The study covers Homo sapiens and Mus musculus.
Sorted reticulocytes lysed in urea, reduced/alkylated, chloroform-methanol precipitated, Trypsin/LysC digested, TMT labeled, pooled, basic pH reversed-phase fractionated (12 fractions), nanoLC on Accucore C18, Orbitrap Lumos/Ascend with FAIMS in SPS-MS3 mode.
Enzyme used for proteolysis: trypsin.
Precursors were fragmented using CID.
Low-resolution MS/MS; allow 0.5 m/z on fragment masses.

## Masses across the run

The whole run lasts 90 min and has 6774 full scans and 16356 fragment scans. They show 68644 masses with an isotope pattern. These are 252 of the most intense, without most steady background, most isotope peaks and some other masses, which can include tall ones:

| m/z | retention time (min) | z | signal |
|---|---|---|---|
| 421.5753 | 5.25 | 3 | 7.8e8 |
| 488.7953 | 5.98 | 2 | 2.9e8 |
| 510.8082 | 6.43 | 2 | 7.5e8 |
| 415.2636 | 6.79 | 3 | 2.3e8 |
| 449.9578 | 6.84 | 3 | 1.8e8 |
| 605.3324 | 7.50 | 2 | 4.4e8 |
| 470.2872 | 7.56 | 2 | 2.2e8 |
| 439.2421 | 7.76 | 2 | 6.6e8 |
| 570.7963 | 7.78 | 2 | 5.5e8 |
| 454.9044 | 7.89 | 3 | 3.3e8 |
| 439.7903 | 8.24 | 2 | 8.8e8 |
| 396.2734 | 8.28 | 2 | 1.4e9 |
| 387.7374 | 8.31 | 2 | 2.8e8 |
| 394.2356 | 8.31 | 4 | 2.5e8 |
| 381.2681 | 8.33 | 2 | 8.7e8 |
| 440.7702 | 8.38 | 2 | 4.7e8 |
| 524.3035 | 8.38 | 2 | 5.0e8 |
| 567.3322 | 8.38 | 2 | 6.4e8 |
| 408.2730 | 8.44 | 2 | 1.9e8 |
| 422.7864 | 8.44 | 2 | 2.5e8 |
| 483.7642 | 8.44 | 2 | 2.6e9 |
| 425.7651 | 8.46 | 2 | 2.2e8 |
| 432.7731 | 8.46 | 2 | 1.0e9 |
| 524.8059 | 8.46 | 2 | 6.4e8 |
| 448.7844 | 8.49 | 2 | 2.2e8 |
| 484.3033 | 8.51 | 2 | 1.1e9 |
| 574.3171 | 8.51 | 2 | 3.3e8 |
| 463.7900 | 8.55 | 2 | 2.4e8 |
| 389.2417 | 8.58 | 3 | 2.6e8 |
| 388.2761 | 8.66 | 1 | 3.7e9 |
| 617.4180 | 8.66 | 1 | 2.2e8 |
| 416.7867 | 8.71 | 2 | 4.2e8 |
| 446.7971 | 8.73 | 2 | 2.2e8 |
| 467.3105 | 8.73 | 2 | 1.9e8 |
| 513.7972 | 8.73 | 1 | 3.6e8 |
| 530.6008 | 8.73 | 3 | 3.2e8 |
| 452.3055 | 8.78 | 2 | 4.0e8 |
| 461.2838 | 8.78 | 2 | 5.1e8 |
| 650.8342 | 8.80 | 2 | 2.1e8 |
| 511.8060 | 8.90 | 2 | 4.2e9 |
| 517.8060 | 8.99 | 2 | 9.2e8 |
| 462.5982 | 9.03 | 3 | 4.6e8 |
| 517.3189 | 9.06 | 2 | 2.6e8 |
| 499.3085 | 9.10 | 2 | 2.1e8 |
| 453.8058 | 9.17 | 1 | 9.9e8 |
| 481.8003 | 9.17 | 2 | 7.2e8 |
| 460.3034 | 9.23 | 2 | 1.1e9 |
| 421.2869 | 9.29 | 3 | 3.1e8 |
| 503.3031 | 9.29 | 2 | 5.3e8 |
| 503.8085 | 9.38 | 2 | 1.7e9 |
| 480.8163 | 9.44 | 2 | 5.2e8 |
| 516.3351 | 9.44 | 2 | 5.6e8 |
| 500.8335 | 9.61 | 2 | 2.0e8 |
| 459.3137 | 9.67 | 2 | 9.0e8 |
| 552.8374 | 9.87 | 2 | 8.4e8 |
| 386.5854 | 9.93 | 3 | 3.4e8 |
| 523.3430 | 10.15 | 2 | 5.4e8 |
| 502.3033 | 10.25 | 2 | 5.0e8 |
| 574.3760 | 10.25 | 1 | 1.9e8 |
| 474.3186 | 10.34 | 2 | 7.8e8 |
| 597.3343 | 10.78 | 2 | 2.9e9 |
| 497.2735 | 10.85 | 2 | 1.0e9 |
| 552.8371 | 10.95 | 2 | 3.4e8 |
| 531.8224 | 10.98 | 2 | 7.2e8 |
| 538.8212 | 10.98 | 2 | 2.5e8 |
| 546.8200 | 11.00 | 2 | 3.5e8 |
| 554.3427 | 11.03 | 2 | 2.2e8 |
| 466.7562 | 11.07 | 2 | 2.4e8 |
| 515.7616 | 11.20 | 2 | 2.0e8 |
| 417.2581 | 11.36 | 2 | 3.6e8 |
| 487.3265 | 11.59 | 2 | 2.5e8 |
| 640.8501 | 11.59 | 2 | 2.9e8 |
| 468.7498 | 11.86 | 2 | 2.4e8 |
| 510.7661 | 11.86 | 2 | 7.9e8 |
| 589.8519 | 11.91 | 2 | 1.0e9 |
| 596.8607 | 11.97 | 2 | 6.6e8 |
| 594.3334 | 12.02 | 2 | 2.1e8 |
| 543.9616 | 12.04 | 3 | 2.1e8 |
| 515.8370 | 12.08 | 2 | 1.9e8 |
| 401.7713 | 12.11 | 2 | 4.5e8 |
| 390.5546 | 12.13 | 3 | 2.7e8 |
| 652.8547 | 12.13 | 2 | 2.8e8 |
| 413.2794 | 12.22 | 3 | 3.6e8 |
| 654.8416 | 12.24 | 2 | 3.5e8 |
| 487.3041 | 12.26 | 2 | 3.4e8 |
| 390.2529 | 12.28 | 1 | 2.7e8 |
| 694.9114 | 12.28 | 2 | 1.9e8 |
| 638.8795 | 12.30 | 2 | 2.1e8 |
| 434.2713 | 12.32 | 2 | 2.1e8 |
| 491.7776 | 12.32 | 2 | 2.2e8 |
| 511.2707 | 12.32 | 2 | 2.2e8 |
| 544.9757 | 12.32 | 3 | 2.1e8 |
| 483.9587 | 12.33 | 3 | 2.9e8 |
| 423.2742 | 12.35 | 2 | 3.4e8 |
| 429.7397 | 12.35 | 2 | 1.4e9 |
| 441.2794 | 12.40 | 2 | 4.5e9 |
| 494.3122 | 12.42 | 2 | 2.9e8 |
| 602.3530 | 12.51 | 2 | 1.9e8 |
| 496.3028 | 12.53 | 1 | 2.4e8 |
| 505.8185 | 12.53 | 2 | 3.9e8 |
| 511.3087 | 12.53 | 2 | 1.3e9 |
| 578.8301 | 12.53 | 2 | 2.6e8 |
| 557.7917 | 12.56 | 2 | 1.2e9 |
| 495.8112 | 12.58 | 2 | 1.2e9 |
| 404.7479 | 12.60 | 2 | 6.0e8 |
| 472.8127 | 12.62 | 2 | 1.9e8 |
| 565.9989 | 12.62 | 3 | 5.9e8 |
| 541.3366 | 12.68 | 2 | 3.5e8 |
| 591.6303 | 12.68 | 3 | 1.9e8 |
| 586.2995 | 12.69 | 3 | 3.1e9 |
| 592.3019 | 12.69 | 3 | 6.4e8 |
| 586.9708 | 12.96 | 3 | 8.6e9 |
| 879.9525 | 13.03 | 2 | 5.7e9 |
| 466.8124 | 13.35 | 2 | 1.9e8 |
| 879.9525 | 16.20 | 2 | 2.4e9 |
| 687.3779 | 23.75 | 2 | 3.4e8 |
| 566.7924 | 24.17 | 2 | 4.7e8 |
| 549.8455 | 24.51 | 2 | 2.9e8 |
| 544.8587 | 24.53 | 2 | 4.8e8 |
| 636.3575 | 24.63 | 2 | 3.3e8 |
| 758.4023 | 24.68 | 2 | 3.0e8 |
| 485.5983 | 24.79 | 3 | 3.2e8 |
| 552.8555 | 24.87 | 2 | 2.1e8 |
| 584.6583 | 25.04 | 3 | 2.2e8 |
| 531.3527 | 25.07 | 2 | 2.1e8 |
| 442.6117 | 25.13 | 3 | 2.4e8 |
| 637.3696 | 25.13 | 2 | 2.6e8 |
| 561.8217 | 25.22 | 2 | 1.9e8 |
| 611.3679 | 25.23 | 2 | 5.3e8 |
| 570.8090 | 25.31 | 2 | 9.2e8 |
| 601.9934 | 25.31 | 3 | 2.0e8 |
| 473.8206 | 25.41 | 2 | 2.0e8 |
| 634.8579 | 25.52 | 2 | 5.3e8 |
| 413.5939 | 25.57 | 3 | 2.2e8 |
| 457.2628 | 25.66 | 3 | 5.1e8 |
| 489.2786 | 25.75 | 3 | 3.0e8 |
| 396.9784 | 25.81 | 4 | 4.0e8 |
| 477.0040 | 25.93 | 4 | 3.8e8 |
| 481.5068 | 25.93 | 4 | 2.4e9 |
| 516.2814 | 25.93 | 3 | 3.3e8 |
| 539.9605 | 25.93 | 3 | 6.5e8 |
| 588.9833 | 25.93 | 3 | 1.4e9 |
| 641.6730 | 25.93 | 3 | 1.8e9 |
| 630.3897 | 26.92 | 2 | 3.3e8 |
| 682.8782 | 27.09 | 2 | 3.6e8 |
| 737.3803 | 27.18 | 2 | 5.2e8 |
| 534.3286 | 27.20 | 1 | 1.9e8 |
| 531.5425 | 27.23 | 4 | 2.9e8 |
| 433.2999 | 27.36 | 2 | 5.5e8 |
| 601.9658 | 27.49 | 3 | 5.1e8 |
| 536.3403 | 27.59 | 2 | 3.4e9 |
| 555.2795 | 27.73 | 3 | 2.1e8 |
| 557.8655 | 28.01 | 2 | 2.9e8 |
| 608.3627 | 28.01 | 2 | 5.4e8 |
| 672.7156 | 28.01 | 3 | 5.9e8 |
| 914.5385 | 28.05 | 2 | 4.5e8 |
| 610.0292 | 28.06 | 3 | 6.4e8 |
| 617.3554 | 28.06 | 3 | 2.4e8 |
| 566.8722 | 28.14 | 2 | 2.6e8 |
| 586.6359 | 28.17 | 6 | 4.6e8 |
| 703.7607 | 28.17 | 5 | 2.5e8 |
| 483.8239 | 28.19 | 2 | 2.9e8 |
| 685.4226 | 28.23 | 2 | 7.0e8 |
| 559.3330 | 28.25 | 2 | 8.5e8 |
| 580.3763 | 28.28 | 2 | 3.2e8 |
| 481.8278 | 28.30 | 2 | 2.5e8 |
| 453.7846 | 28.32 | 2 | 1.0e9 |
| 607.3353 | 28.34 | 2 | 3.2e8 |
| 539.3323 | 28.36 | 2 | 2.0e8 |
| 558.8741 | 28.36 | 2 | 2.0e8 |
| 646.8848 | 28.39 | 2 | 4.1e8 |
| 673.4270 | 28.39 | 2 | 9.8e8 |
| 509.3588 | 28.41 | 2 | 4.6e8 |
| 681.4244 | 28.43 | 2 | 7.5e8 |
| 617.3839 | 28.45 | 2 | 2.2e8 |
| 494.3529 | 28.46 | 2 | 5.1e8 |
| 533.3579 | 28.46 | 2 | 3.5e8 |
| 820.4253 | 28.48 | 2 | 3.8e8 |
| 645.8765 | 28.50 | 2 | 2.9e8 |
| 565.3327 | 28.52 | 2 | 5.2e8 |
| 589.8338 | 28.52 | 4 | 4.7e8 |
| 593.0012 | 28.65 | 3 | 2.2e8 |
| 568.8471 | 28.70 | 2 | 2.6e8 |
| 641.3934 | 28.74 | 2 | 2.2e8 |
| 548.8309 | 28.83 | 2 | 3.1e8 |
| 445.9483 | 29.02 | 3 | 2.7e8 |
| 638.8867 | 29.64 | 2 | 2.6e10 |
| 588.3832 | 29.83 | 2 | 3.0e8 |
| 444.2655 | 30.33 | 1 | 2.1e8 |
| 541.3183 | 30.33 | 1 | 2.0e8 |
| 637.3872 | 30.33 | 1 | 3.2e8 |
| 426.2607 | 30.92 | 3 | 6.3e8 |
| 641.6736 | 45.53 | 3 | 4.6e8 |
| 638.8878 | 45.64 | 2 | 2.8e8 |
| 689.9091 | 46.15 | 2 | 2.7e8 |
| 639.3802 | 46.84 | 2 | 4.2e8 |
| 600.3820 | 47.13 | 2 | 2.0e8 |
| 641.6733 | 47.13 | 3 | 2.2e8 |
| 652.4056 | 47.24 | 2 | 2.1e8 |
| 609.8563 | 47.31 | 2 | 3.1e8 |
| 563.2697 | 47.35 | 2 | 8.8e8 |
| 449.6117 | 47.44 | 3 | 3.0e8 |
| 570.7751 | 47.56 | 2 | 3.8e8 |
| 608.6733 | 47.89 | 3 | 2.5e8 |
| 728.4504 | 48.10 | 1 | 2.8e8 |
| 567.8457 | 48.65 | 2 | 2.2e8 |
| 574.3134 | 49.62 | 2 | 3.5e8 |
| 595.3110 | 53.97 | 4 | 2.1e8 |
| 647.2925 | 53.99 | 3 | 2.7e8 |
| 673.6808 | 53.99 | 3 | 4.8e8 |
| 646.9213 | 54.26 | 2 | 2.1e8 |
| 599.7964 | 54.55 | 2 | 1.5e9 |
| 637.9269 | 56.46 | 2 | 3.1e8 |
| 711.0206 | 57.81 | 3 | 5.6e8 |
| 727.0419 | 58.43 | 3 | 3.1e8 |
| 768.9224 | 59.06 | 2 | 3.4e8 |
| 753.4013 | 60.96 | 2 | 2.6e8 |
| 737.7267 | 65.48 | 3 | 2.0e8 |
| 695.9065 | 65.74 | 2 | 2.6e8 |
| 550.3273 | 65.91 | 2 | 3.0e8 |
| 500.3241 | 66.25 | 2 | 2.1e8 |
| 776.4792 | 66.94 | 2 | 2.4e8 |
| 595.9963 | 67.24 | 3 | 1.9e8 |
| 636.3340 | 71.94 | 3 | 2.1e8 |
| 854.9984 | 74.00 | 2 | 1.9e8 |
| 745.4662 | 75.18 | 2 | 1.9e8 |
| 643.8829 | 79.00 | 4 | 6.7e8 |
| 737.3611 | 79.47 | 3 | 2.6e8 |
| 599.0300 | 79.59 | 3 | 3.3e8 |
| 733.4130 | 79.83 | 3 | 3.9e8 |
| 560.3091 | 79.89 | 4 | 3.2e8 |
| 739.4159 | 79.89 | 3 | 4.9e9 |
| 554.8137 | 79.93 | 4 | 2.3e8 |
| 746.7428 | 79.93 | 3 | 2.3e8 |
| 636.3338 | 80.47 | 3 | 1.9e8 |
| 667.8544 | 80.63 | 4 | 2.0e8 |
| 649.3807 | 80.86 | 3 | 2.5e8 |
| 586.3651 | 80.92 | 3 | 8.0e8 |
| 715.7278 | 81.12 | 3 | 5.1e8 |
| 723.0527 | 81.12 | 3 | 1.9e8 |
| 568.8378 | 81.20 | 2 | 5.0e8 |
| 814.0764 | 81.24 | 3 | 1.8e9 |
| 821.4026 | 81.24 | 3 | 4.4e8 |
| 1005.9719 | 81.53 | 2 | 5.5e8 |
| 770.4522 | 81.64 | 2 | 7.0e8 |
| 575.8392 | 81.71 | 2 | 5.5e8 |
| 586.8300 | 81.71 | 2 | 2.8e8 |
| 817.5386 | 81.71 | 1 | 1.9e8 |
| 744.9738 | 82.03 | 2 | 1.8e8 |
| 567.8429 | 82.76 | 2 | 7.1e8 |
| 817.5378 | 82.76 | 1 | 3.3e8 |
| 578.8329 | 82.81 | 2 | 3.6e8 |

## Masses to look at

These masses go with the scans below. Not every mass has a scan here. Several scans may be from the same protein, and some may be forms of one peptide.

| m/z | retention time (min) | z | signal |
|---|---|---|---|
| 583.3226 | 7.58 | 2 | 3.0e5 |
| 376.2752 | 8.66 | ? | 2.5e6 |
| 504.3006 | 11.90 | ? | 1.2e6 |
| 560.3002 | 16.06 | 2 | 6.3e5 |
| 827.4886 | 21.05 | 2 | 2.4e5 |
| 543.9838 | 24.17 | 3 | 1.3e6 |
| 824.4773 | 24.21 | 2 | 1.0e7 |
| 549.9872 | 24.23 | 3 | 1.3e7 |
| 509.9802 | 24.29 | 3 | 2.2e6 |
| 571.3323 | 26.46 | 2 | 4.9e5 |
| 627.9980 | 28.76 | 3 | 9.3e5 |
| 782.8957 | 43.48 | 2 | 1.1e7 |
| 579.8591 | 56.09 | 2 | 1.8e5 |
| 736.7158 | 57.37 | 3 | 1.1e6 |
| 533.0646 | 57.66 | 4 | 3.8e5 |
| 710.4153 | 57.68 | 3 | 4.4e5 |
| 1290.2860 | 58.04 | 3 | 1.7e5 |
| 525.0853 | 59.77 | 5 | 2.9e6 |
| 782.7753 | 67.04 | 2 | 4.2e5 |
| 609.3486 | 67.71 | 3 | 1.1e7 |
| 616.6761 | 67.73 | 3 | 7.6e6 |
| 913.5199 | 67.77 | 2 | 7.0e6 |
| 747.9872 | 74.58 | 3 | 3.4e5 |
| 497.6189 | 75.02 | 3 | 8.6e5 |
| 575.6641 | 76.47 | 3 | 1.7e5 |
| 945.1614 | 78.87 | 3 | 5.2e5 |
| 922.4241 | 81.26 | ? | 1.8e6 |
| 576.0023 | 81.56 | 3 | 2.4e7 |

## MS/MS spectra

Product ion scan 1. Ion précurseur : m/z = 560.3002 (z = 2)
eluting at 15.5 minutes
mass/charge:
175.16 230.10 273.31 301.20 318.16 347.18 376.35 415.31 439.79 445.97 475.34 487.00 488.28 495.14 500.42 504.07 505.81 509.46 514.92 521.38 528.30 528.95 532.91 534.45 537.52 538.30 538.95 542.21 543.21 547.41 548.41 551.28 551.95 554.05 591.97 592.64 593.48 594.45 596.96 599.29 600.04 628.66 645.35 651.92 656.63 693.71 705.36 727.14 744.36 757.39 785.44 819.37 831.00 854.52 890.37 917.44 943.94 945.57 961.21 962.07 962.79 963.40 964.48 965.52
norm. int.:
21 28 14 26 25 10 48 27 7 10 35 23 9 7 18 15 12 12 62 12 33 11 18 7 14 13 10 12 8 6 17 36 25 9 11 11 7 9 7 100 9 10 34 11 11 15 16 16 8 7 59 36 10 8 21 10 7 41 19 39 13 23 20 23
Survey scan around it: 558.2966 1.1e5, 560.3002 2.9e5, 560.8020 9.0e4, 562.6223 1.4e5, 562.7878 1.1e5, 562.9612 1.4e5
Best hit: [TMT6plex]-ANIAWC[Carbamidomethyl]R [near certain, 98%]
Source protein: H(+)/Cl(-) exchange transporter 3 (Clcn3, P51791)
Peak annotations: {"y1+": 175.16, "y5+": 705.36, "y6+": 819.37, "b1+": 301.20, "b2+": 415.31, "b3+": 528.30, "b4+": 599.29, "b5+": 785.44, "b6+": 945.57, "y2-NH3+": 318.16, "a3+": 500.42, "a5+": 757.39, "a6+": 917.44, "p-H2O++": 551.28}

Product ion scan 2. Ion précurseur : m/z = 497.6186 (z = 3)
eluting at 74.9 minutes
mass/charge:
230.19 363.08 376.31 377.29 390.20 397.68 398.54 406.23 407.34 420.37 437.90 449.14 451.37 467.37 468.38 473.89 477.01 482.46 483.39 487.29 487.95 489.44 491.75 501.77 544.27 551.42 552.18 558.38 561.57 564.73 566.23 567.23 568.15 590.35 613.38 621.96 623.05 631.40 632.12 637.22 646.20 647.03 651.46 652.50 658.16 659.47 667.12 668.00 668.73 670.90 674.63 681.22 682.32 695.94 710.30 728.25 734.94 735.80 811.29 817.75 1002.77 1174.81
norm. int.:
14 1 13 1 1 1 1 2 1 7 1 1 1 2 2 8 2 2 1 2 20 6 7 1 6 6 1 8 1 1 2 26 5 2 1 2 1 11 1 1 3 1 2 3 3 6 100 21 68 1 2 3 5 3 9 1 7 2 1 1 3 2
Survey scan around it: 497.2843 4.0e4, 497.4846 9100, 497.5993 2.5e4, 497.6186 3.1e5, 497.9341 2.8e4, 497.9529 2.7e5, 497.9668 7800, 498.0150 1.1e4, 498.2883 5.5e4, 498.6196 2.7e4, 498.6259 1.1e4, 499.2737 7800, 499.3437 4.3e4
Best hit: [TMT6plex]-SFFGGNYIK[TMT6plex] [very likely, 90%]
Source protein: Cocaine esterase (CES2, O00748, Homo sapiens)
Peak annotations: {"y1+": 376.31, "y2+": 489.44, "y3+": 652.50, "b4+": 668.73, "b6++": 420.37, "b7+": 1002.77, "b8++": 558.38, "p-H2O+++": 491.75, "y1+ isotope": 377.29}

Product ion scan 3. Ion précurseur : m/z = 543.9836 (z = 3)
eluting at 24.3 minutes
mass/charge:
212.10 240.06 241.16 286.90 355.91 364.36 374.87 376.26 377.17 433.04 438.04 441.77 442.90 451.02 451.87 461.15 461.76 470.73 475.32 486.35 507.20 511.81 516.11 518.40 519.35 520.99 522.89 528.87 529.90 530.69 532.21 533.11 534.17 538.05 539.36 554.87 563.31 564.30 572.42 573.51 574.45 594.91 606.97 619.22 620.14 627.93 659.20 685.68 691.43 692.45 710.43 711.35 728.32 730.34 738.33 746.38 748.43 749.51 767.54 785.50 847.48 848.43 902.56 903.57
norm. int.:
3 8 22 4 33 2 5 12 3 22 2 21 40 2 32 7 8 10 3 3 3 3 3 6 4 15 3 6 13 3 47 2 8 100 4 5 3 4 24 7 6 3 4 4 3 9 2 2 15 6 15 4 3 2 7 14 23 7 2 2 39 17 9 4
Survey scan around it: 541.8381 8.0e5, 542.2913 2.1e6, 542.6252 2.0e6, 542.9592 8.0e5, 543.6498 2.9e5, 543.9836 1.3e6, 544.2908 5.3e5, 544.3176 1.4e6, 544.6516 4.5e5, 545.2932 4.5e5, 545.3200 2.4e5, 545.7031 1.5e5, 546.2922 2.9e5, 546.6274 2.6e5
Best hit: [TMT6plex]-AVYQGPGS[Dehydrated]SPVK[TMT6plex] [likely, 80%]; or [TMT6plex]-AVYQGPGSS[Dehydrated]PVK[TMT6plex] [long shot, 5%]
The peaks do not settle the modification site.
Source protein: Catechol O-methyltransferase (Comt, O88587)
Peak annotations for the first candidate: {"y1+": 376.26, "y2+": 475.32, "y3+": 572.42, "y6+": 785.50, "y7++": 441.77, "y8++": 470.73, "y9++": 534.17, "b3+": 563.31, "b4+": 691.43, "b5+": 748.43, "b7+": 902.56, "b7++": 451.87, "b9++": 529.90, "b11++": 627.93, "y5-H2O+": 710.43, "b7-H2O++": 442.90, "b9-H2O++": 520.99, "p-H2O+++": 538.05, "y1+ isotope": 377.17, "y3+ isotope": 573.51, "b4+ isotope": 692.45, "y5-H2O+ isotope": 711.35, "b5+ isotope": 749.51, "b7+ isotope": 903.57}

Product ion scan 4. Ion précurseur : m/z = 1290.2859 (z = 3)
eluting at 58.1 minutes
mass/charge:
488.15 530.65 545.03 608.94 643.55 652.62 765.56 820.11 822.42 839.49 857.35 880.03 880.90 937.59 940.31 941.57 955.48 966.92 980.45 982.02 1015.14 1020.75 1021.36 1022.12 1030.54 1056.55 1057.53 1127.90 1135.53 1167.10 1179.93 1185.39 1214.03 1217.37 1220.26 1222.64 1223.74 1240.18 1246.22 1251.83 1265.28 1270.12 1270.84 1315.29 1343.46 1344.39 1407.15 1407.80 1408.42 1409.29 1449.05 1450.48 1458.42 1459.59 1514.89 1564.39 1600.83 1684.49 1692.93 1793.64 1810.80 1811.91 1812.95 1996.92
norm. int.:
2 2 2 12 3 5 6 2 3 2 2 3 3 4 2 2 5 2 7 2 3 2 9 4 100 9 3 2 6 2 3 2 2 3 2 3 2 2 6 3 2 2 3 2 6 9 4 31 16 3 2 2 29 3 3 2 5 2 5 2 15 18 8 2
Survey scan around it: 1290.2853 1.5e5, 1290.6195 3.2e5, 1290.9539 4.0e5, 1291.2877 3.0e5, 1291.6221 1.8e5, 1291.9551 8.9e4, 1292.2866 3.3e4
Best hit: [TMT6plex]-K[TMT6plex]SSVDIQSPEGGDNSVPLSSIEQTPNEESS[Phospho]NV [long shot, 35%]; or [TMT6plex]-K[TMT6plex]SSVDIQSPEGGDNSVPLSSIEQTPNEES[Phospho]SNV [long shot, 35%]; or [TMT6plex]-K[TMT6plex]SSVDIQSPEGGDNSVPLSSIEQT[Phospho]PNEESSNV [long shot, 10%]; or none of these [long shot, 20%]
The peaks do not settle the modification site.
Source protein: Glycophorin-A (Gypa, P14220)
Peak annotations for the first candidate: {"y8+": 955.48, "y9+": 1056.55, "y14+": 1600.83, "y16+": 1810.80, "y18+": 1996.92, "b6++": 545.03, "b7++": 608.94, "b8++": 652.62, "b10++": 765.56, "b13++": 880.03, "b18++": 1135.53, "b22++": 1343.46, "y8-H3PO4+": 857.35, "y17-H3PO4+": 1811.91, "b16-H2O++": 1021.36, "b24-H2O++": 1449.05, "y9+ isotope": 1057.53, "y17-H3PO4+ isotope": 1812.95}

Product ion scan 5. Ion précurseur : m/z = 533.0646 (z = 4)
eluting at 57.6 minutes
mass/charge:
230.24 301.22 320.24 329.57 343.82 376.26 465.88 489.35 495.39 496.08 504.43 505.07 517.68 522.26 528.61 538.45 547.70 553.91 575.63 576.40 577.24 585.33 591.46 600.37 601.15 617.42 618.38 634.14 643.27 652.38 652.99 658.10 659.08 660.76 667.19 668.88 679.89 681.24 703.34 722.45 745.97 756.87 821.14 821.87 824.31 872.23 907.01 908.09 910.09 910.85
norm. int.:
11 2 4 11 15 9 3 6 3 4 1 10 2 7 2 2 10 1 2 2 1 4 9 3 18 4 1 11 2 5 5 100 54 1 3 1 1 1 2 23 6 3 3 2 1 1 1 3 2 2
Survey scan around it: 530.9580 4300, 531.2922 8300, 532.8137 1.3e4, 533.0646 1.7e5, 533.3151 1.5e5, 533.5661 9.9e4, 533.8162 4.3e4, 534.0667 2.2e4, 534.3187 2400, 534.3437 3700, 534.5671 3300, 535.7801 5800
Best hit: [TMT6plex]-VK[TMT6plex]PFMTGAAEQIK[TMT6plex] + a sodium ion in place of a proton (+21.982 Da) (site open) [very likely, 90%]
Source protein: Translationally-controlled tumor protein (Tpt1, P63028) (or a close relative)
Peak annotations: {"y1+": 376.26, "y2+": 489.35, "y3+": 617.42, "y11++": 722.45, "y12+++": 601.15, "b2++": 343.82, "b4++": 465.88, "b10++": 756.87, "b11++": 821.14, "y9-H2O++": 591.46, "a1+": 301.22, "p-H2O++++": 528.61, "y3+ isotope": 618.38}

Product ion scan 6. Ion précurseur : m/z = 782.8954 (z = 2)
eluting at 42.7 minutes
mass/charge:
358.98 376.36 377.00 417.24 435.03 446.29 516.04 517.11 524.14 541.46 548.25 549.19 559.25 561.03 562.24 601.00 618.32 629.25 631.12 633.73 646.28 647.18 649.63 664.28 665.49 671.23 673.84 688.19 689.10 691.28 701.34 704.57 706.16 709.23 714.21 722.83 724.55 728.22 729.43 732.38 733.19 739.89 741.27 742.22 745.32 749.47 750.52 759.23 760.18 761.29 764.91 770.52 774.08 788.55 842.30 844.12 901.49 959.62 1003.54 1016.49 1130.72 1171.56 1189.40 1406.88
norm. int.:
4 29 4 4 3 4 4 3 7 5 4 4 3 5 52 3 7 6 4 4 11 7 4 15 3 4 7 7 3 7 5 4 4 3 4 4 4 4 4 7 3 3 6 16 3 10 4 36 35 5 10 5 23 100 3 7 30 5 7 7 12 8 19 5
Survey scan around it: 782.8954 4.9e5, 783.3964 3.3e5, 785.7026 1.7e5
Best hit: FASENDLPEWK[TMT6plex] [near certain, 99%]
Source protein: Ran-specific GTPase-activating protein (Ranbp1, P34022)
Peak annotations: {"y1+": 376.36, "y2+": 562.24, "y3+": 691.28, "y4+": 788.55, "y5+": 901.49, "y6+": 1016.49, "y7+": 1130.72, "y9++": 673.84, "b6+": 664.28, "b9+": 1003.54, "b10+": 1189.40, "y4-H2O+": 770.52, "b4-H2O+": 417.24, "b6-H2O+": 646.28, "b7-H2O+": 759.23, "b10-H2O+": 1171.56, "a7+": 749.47, "p-H2O++": 774.08}

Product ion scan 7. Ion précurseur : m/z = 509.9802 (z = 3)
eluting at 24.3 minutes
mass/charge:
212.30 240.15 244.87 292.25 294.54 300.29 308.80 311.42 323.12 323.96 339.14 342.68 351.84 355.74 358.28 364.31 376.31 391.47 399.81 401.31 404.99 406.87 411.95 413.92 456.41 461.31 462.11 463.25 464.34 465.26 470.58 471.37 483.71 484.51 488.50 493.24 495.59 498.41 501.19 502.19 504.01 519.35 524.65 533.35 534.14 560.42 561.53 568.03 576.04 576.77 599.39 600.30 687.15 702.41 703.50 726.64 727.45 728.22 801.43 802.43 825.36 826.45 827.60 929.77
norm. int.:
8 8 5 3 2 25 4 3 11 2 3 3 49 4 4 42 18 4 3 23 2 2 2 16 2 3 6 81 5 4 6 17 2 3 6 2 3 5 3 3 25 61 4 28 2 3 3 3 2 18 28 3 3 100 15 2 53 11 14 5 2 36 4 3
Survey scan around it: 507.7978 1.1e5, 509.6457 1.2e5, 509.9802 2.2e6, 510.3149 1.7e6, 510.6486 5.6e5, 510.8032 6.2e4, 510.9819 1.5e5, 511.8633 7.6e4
Best hit: [TMT6plex]-QLQQVGT[Dehydrated]VSK[TMT6plex] [very likely, 90%]
Source protein: Mitochondrial amidoxime reducing component 2 (Mtarc2, Q922Q1)
Peak annotations: {"y1+": 376.31, "y2+": 463.25, "y4++": 323.12, "y5+": 702.41, "y5++": 351.84, "y6+": 801.43, "y6++": 401.31, "b2+": 471.37, "b3+": 599.39, "b3++": 300.29, "b4+": 727.45, "b4++": 364.31, "b5+": 826.45, "b5++": 413.92, "b8++": 533.35, "b9++ or y9-H2O++": 576.77, "p-H2O+++": 504.01, "y2+ isotope": 464.34, "b3+ isotope": 600.30, "y5+ isotope": 703.50, "y6+ isotope": 802.43, "b5+ isotope": 827.60}

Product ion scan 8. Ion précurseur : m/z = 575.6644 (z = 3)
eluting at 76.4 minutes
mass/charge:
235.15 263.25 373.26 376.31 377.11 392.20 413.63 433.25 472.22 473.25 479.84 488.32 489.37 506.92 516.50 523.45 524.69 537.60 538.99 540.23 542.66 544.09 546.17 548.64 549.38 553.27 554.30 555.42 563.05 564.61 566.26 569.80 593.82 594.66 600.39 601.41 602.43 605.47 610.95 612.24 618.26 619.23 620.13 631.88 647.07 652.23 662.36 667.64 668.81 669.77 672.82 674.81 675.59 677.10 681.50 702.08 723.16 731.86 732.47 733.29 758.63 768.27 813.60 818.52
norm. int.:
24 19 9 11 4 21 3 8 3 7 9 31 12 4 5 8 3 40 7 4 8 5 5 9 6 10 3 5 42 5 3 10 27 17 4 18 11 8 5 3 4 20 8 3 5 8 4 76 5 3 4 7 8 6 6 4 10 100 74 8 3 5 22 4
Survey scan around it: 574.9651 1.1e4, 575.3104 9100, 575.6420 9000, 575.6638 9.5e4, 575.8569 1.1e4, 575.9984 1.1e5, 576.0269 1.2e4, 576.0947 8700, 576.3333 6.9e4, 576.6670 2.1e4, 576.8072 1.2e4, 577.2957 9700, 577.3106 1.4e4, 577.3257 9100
Best hit: VYEFLDK[TMT6plex]LDVVR [near certain, 99%]
Source protein: 26S proteasome non-ATPase regulatory subunit 3 (Psmd3, P14685)
Peak annotations: {"y3+": 373.26, "y4+": 488.32, "y5+": 601.41, "y6++": 479.84, "y7++": 537.60, "y8++": 593.82, "y9++": 667.64, "y10++": 731.86, "y11++": 813.60, "y11+++": 542.66, "b2+": 263.25, "b3+": 392.20, "b5+": 652.23, "b7++": 563.05, "b8++": 619.23, "y10-H2O++": 723.16, "a2+": 235.15, "p-H2O+++": 569.80, "y4+ isotope": 489.37}

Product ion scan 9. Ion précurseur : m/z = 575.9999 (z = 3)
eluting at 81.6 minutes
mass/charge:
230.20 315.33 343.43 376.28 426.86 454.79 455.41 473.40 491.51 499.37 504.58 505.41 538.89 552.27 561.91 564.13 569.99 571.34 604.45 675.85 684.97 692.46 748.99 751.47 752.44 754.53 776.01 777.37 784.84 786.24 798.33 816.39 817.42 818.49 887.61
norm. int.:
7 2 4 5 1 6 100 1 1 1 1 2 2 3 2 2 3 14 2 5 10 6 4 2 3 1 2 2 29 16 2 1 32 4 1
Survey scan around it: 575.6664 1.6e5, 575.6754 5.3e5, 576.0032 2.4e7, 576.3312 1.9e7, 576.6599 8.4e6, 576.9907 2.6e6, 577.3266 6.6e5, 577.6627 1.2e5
Best hit: no reliable match

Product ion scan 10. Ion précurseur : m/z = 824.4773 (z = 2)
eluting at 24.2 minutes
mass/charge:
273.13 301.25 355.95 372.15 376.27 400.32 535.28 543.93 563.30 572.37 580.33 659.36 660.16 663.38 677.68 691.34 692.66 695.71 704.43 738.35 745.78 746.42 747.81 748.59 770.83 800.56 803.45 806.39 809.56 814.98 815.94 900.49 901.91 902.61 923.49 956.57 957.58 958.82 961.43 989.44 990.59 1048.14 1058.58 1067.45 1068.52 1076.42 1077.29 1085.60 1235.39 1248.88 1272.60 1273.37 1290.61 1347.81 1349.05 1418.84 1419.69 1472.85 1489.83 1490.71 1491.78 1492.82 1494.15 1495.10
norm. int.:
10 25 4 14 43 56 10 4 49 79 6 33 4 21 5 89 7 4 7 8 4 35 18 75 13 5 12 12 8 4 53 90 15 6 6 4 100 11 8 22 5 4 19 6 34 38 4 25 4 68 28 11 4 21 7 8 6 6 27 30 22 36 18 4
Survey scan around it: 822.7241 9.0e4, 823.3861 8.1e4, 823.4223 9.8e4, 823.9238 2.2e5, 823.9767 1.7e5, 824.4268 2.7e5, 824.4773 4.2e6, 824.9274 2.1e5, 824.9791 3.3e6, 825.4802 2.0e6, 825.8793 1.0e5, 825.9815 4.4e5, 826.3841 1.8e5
Best hit: [TMT6plex]-AVYQGPGSSPVK[TMT6plex] [near certain, 99%]
Source protein: Catechol O-methyltransferase (Comt, O88587)
Peak annotations: {"y1+": 376.27, "y3+": 572.37, "y4+": 659.36, "y5+": 746.42, "y6+": 803.45, "y7+": 900.49, "y8+": 957.58, "y9+": 1085.60, "y11+": 1347.81, "b1+": 301.25, "b2+": 400.32, "b3+": 563.30, "b4+": 691.34, "b5+": 748.59, "b7+": 902.61, "b8+": 989.44, "b9+": 1076.42, "b11+": 1272.60, "y9-NH3+": 1068.52, "b9-H2O+": 1058.58, "a1+": 273.13, "a2+": 372.15, "a3+": 535.28, "a4+": 663.38, "a8+": 961.43, "b8+ isotope": 990.59, "b9+ isotope": 1077.29}

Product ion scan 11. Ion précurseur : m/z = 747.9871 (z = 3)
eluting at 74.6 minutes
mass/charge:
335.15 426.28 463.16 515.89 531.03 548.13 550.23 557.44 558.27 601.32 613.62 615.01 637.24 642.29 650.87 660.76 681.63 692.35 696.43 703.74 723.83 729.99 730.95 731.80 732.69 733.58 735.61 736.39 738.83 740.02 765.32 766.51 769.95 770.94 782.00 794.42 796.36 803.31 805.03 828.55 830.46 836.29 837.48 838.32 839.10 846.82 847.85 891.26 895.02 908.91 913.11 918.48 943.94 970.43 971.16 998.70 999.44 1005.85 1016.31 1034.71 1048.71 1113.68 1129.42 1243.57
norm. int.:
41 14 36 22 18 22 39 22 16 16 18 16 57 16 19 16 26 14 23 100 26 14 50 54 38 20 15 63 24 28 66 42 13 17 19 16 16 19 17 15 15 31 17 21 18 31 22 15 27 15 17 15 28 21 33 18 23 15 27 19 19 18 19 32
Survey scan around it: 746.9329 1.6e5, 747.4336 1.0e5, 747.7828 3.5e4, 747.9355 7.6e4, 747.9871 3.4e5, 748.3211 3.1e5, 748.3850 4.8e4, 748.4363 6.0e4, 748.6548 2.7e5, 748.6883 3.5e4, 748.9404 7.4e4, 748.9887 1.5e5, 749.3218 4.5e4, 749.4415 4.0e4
Best hit: NGMNMSFSFLNYAQSSQC[Carbamidomethyl]R [near certain, 99%]
Source protein: Protein MEMO1 (Memo1, Q91VH6)
Peak annotations: {"y2+": 335.15, "y3+": 463.16, "y4+": 550.23, "y5+": 637.24, "y6+": 765.32, "y7+": 836.29, "y8+": 999.44, "y9++": 557.44, "y12++": 730.95, "y16++": 970.43, "b5+": 548.13, "b9+": 1016.31, "b10+": 1129.42, "b11+": 1243.57, "b12++": 703.74, "b14++": 803.31, "b15++": 846.82, "b18++": 1034.71, "b14-H2O++": 794.42, "y6+ isotope": 766.51, "y7+ isotope": 837.48}

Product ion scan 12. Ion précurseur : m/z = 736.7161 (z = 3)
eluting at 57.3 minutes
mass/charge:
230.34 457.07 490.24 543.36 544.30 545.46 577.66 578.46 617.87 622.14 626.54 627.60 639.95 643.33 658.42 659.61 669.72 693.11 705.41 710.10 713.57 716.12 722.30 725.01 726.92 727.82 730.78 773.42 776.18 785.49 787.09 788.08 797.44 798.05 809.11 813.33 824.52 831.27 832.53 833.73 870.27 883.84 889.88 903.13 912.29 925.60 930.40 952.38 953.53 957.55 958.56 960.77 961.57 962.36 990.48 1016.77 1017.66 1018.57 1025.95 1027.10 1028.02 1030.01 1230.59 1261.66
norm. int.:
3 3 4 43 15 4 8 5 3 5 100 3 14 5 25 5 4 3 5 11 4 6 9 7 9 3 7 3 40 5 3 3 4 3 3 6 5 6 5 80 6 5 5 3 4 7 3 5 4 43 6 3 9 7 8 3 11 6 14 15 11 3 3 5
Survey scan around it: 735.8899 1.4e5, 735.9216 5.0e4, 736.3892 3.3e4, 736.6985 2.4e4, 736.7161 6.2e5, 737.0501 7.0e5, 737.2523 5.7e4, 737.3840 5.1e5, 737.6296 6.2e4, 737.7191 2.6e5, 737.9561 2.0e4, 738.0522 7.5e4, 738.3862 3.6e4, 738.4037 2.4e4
Best hit: [TMT6plex]-GTGVVTSVPSDSPDDLAALR and a sodium ion in place of a proton (+21.982 Da), position not fixed by the fragments [likely, 70%]; or [TMT6plex]-GTGVVTSVPSDSPDDIAALR plus a sodium ion in place of a proton (+21.982 Da), site not determined [long shot, 15%]
The sequence fits with Ile and with Leu.
Source protein: Leucine--tRNA ligase, cytoplasmic (Lars1, Q8BMJ2)
Peak annotations for the first candidate: {"y5+": 543.36, "y6+": 658.42, "y7+": 773.42, "y9+": 957.55, "y12++": 639.95, "y19++": 961.57, "b5+": 643.33, "b11++": 626.54, "b14++": 776.18, "b15++": 833.73, "b17++": 925.60, "b19++": 1017.66, "y6+ isotope": 659.61, "y9+ isotope": 958.56}

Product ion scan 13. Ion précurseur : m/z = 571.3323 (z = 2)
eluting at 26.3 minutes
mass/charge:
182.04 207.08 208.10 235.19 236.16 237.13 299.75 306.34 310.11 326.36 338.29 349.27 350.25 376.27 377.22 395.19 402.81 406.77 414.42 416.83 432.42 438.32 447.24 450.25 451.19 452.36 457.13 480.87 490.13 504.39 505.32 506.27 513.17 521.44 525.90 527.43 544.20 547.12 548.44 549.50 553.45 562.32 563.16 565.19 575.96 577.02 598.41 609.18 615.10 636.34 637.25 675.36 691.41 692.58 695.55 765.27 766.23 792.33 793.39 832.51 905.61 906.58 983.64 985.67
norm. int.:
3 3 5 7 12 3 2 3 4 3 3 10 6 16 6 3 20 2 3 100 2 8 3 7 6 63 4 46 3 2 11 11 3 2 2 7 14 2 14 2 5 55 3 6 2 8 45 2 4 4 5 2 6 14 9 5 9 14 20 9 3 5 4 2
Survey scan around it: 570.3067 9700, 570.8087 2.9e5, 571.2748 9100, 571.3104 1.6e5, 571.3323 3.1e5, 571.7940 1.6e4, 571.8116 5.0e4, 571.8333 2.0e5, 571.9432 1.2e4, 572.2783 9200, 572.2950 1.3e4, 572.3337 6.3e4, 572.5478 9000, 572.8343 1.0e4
Best hit: [TMT6plex]-AIIAPHAGY [near certain, 99%]
Source protein: Protein MEMO1 (Memo1, Q91VH6)
Peak annotations: {"y1+": 182.04, "y3+": 310.11, "y4+": 447.24, "y5+": 544.20, "b2+": 414.42, "b3+": 527.43, "b4+": 598.41, "b5+": 695.55, "b6+": 832.51, "b6++": 416.83, "b7++": 452.36, "b8++": 480.87, "p-H2O++": 562.32}

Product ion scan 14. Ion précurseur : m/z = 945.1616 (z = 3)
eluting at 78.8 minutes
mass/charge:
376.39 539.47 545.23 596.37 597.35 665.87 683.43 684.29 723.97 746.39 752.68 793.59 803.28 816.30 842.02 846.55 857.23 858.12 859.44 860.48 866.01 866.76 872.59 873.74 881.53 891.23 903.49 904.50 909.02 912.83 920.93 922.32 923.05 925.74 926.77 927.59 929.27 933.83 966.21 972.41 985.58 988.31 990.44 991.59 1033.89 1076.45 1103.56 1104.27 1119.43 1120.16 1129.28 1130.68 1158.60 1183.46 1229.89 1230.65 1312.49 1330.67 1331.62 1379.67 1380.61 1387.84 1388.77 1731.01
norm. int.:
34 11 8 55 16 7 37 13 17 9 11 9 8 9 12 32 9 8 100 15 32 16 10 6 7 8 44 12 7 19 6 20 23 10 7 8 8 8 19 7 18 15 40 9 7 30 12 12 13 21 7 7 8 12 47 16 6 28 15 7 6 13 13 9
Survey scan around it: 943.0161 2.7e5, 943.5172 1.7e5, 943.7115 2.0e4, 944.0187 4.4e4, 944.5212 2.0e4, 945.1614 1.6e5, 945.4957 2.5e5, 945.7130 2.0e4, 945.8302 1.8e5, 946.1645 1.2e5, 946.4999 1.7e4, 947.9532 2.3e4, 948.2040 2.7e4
Best hit: [TMT6plex]-VSESNLPSDATGPFVLSGYSGYK[TMT6plex] [near certain, 99%]
Source protein: WD repeat-containing protein 91 (Wdr91, Q7TMQ7)
Peak annotations: {"y1+": 376.39, "y2+": 539.47, "y3+": 596.37, "y4+": 683.43, "y5+": 846.55, "y6+": 903.49, "y7+": 990.44, "y8+": 1103.56, "y11++": 723.97, "y12++": 752.68, "y13++": 803.28, "y17++": 988.31, "b3+": 545.23, "b5+": 746.39, "b6+": 859.44, "b9+": 1158.60, "b11+": 1330.67, "b11++": 665.87, "b12+": 1387.84, "b14++": 816.30, "b15+": 1731.01, "b15++": 866.01, "b16++": 922.32, "b17++": 966.21, "b19++": 1076.45, "b20++": 1119.43, "b22++": 1229.89, "y7-H2O+": 972.41, "b15-H2O++": 857.23, "b18-H2O++": 985.58, "a9+": 1130.68, "y3+ isotope": 597.35, "y4+ isotope": 684.29, "b6+ isotope": 860.48, "y6+ isotope": 904.50, "y7+ isotope": 991.59, "b11+ isotope": 1331.62, "b12+ isotope": 1388.77}

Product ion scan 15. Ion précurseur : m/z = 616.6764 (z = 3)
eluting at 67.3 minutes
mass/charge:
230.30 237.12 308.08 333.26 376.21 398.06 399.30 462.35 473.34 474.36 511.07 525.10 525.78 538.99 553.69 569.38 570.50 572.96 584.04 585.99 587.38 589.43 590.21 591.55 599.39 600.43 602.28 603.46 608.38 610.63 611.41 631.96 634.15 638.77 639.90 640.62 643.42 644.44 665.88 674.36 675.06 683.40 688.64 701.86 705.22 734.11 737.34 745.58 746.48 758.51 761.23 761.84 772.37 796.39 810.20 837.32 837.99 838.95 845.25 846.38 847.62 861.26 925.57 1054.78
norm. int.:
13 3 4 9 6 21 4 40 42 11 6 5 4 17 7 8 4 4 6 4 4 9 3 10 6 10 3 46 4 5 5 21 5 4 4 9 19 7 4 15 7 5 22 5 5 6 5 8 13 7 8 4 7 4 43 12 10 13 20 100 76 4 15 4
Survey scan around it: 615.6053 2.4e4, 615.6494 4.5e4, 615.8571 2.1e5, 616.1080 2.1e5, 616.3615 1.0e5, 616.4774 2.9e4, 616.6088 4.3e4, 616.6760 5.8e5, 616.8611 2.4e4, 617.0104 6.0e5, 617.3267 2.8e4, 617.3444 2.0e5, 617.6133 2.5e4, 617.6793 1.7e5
Best hit: [TMT6plex]-PLENLEEEGLPK[TMT6plex] and a sodium ion in place of a proton (+21.982 Da), position not fixed by the fragments [very likely, 90%]
Source protein: 26S proteasome non-ATPase regulatory subunit 6 (Psmd6, Q99JI4)
Peak annotations: {"y1+": 376.21, "y2+": 473.34, "y4+": 643.42, "y5+": 772.37, "y6++": 462.35, "y9++": 640.62, "b4+": 683.40, "b5+": 796.39, "b6+": 925.57, "b7++": 538.99, "b8++": 603.46, "b10++": 688.64, "y2+ isotope": 474.36, "y4+ isotope": 644.44}

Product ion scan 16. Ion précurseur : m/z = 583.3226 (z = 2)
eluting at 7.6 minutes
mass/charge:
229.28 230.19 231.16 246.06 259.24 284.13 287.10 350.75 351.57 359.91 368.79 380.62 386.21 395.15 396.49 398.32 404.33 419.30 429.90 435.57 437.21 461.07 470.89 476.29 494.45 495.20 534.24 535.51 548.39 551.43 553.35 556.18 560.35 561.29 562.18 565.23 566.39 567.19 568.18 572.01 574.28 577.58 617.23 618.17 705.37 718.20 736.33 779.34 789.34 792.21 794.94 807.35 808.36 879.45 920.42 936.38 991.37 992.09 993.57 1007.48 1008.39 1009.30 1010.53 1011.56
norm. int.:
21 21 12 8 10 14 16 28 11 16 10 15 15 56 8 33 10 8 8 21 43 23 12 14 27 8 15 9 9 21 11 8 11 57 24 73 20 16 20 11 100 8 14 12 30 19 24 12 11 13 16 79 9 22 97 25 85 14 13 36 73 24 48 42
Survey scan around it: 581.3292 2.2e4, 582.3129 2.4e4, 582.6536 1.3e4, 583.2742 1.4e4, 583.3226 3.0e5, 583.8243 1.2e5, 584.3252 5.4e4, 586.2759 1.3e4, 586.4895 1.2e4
Best hit: [TMT6plex]-GSSSSTALAR [near certain, 99%]
Source protein: Mitochondrial amidoxime reducing component 2 (Mtarc2, Q922Q1)
Peak annotations: {"y2+": 246.06, "y7+": 705.37, "y8++": 396.49, "y9+": 879.45, "b1+": 287.10, "b3+": 461.07, "b6+": 736.33, "b7+": 807.35, "b8+": 920.42, "b9+": 991.37, "b5-H2O+": 617.23, "b7-H2O+": 789.34, "a1+": 259.24, "p-H2O++": 574.28, "b7+ isotope": 808.36}

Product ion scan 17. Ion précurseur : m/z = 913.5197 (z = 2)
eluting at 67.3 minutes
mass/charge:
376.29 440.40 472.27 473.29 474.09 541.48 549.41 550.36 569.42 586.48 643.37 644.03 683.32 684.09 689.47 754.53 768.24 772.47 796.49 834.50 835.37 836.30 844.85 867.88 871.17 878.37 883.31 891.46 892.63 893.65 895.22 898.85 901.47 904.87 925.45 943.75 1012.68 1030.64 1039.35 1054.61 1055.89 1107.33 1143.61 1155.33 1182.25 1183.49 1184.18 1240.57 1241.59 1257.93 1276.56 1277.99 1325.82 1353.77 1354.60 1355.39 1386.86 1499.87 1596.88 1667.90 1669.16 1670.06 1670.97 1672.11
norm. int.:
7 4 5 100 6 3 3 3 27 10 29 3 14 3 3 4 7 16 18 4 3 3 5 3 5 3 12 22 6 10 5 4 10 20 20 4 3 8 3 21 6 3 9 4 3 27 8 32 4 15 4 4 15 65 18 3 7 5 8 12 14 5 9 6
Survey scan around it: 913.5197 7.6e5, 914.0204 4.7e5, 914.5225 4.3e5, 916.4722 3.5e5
Relative to scan 15, the neutral mass is about 21.98 Da lighter. Shared peaks include that scan's b4+, b5+, b6+, y1+, y2+, y4+ and y5+.
Best hit: [TMT6plex]-PLENLEEEGLPK[TMT6plex] [near certain, 99%]
Source protein: 26S proteasome non-ATPase regulatory subunit 6 (Psmd6, Q99JI4)
Peak annotations: {"y1+": 376.29, "y2+": 473.29, "y3+": 586.48, "y4+": 643.37, "y5+": 772.47, "y6+": 901.47, "y7+": 1030.64, "y8+": 1143.61, "y10+": 1386.86, "y11+": 1499.87, "b2+": 440.40, "b3+": 569.42, "b4+": 683.32, "b5+": 796.49, "b6+": 925.45, "b7+": 1054.61, "b8+": 1183.49, "b9+": 1240.57, "b10+": 1353.77, "y5-H2O+": 754.53, "y7-H2O+": 1012.68, "a3+": 541.48, "b9+ isotope": 1241.59, "b10+ isotope": 1354.60}

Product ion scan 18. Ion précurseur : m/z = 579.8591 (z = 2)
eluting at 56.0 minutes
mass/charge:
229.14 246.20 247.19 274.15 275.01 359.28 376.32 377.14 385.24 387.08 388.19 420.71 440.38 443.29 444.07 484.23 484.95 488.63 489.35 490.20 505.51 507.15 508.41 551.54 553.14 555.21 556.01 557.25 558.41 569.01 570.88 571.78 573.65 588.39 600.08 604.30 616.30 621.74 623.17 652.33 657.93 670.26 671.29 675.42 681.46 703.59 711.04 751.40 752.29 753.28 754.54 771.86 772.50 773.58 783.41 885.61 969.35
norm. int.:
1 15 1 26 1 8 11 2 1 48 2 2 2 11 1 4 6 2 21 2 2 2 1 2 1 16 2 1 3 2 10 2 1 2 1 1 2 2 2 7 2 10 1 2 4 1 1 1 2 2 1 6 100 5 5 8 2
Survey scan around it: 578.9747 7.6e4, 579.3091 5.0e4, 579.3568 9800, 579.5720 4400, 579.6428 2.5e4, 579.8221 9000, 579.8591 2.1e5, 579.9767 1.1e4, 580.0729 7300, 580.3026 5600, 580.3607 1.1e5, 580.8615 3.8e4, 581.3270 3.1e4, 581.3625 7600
Best hit: C[Carbamidomethyl]IIPSVIK[TMT6plex] [near certain, 99%]
Source protein: Actin-related protein 10 (Actr10, Q9QZB7)
Peak annotations: {"y1+": 376.32, "y2+": 489.35, "y5+": 772.50, "y6+": 885.61, "y6++": 443.29, "b2+": 274.15, "b4+": 484.23, "b6+": 670.26, "b7+": 783.41, "b6-H2O+": 652.33, "a2+": 246.20, "b3+ or y5++": 387.08, "p-H2O++": 570.88, "y1+ isotope": 377.14, "y2+ isotope": 490.20, "b6+ isotope": 671.29, "y5+ isotope": 773.58}

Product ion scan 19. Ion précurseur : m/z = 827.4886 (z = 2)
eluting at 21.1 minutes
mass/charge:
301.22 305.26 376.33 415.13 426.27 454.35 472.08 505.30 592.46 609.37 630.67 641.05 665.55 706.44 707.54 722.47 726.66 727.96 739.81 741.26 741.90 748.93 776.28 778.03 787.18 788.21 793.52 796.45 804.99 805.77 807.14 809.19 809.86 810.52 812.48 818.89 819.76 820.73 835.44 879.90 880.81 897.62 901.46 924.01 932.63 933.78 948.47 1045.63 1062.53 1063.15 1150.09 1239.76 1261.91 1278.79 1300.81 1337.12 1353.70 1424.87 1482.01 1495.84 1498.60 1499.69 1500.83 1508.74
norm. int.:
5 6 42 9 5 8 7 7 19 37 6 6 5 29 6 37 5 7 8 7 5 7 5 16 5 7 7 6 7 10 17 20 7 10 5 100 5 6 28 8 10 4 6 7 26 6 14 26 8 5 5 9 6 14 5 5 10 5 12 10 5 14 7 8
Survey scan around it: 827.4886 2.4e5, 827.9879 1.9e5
Best hit: [TMT6plex]-ANGHLLLNSEK[TMT6plex] [near certain, 99%]
Source protein: Leucine--tRNA ligase, cytoplasmic (Lars1, Q8BMJ2)
Peak annotations: {"y1+": 376.33, "y2+": 505.30, "y3+": 592.46, "y4+": 706.44, "y6+": 932.63, "y9+": 1239.76, "y10+": 1353.70, "b1+": 301.22, "b2+": 415.13, "b4+": 609.37, "b5+": 722.47, "b6+": 835.44, "b7+": 948.47, "b8+": 1062.53, "b10+": 1278.79, "b3-H2O+": 454.35, "y7+ or b8-NH3+": 1045.63, "p-H2O++": 818.89, "y4+ isotope": 707.54, "y6+ isotope": 933.78}

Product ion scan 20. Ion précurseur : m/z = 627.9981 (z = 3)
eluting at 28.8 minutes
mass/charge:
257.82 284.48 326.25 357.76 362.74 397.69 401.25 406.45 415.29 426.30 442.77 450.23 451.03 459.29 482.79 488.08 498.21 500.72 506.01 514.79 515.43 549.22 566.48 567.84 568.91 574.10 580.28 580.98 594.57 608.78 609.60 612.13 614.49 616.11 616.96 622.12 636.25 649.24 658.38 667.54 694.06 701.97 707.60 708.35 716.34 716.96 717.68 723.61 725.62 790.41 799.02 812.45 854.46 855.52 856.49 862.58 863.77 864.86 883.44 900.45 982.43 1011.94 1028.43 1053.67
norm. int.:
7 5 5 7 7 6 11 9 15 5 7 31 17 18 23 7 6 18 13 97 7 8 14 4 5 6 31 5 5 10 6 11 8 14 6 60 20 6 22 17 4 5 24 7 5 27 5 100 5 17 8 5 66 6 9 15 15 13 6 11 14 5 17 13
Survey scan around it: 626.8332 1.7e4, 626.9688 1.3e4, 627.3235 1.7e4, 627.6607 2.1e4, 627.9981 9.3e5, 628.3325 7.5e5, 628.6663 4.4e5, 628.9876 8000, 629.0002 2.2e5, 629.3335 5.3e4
Best hit: [TMT6plex]-RENLSAQMSSVFQR [near certain, 99%]
Source protein: Exportin-4 (Xpo4, Q9ESJ0)
Peak annotations: {"y3+": 450.23, "y4+": 549.22, "y5+": 636.25, "y6+": 723.61, "y8+": 982.43, "y9+": 1053.67, "b2+": 515.43, "b5++": 415.29, "b6+": 900.45, "b7+": 1028.43, "b7++": 514.79, "b8++": 580.28, "b10++": 667.54, "b11++": 716.96, "b12++": 790.41, "y8-H2O++": 482.79, "b2-NH3+": 498.21, "b5-NH3+": 812.45, "b6-NH3+": 883.44, "b7-H2O++": 506.01, "b10-H2O++": 658.38, "y7+ or b13++": 854.46, "p-H2O+++": 622.12}

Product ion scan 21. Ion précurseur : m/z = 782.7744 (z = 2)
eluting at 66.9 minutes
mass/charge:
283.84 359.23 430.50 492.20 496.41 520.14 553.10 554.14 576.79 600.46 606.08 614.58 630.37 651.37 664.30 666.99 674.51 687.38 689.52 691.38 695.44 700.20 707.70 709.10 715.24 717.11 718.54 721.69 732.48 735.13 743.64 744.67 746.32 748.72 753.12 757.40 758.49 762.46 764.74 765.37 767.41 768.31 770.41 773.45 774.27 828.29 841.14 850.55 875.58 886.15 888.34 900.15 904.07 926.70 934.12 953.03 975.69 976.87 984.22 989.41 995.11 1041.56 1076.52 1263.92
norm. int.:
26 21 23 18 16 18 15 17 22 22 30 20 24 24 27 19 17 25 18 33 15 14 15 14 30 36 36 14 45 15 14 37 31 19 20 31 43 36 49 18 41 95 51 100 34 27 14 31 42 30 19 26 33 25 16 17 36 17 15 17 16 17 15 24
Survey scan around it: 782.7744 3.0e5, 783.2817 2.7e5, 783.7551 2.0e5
Best hit: no reliable match

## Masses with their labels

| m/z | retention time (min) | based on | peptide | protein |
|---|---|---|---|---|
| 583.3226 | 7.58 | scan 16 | [TMT6plex]-GSSSSTALAR | Mtarc2 |
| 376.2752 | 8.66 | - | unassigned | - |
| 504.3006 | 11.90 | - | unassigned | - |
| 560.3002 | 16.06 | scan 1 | [TMT6plex]-ANIAWC[Carbamidomethyl]R | Clcn3 |
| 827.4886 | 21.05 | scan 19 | [TMT6plex]-ANGHLLLNSEK[TMT6plex] | Lars1 |
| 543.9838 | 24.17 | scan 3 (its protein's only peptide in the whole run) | [TMT6plex]-AVYQGPGS[Dehydrated]SPVK[TMT6plex] (site uncertain) | Comt (rests on one peptide) |
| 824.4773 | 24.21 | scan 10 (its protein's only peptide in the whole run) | [TMT6plex]-AVYQGPGSSPVK[TMT6plex] | Comt (rests on one peptide) |
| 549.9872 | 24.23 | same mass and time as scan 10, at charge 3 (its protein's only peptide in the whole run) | [TMT6plex]-AVYQGPGSSPVK[TMT6plex] | Comt (rests on one peptide) |
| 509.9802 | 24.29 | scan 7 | [TMT6plex]-QLQQVGT[Dehydrated]VSK[TMT6plex] | Mtarc2 |
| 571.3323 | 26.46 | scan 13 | [TMT6plex]-AIIAPHAGY | Memo1 |
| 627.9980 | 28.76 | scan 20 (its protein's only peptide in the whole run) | [TMT6plex]-RENLSAQMSSVFQR | Xpo4 (rests on one peptide) |
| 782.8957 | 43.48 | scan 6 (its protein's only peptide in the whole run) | FASENDLPEWK[TMT6plex] | Ranbp1 (rests on one peptide) |
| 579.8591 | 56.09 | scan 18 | C[Carbamidomethyl]IIPSVIK[TMT6plex] | Actr10 |
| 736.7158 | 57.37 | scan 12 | [TMT6plex]-GTGVVTSVPSDSPDDLAALR plus a sodium ion in place of a proton (+21.982 Da), site not determined (I or L uncertain) | Lars1 |
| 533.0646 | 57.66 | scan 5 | [TMT6plex]-VK[TMT6plex]PFMTGAAEQIK[TMT6plex] plus a sodium ion in place of a proton (+21.982 Da), site not determined | Tpt1 (or a close relative) |
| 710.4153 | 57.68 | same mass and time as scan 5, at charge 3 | [TMT6plex]-VK[TMT6plex]PFMTGAAEQIK[TMT6plex] with a sodium ion in place of a proton (+21.982 Da); the site is not settled | Tpt1 (or a close relative) |
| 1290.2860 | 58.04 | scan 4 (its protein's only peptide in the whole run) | [TMT6plex]-K[TMT6plex]SSVDIQSPEGGDNSVPLSSIEQTPNEESS[Phospho]NV (site uncertain) | Gypa (rests on one peptide) |
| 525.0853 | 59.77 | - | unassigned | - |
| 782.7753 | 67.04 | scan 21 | unassigned | - |
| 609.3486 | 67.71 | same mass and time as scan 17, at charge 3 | [TMT6plex]-PLENLEEEGLPK[TMT6plex] | Psmd6 |
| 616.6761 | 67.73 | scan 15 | [TMT6plex]-PLENLEEEGLPK[TMT6plex] with a sodium ion in place of a proton (+21.982 Da); the site is not settled | Psmd6 |
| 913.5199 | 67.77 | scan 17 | [TMT6plex]-PLENLEEEGLPK[TMT6plex] | Psmd6 |
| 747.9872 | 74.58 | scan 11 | NGMNMSFSFLNYAQSSQC[Carbamidomethyl]R | Memo1 |
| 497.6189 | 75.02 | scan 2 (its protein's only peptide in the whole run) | [TMT6plex]-SFFGGNYIK[TMT6plex] | CES2 (rests on one peptide) |
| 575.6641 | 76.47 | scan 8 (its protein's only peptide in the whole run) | VYEFLDK[TMT6plex]LDVVR | Psmd3 (rests on one peptide) |
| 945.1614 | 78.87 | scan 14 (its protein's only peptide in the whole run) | [TMT6plex]-VSESNLPSDATGPFVLSGYSGYK[TMT6plex] | Wdr91 (rests on one peptide) |
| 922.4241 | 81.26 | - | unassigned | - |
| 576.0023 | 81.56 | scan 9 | unassigned | - |

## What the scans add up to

- Scans 7 and 16: 2 peptides of Mitochondrial amidoxime reducing component 2 (Mtarc2, Q922Q1). These scans cover residues 2-11 and 50-59 of its 338 residues.
- Scans 11 and 13: 2 peptides of Protein MEMO1 (Memo1, Q91VH6). These scans cover residues 44-52 and 262-280 of its 297 residues.
- Scans 12 and 19: 2 peptides of Leucine--tRNA ligase, cytoplasmic (Lars1, Q8BMJ2). These scans cover residues 387-406 and 708-718 of its 1178 residues.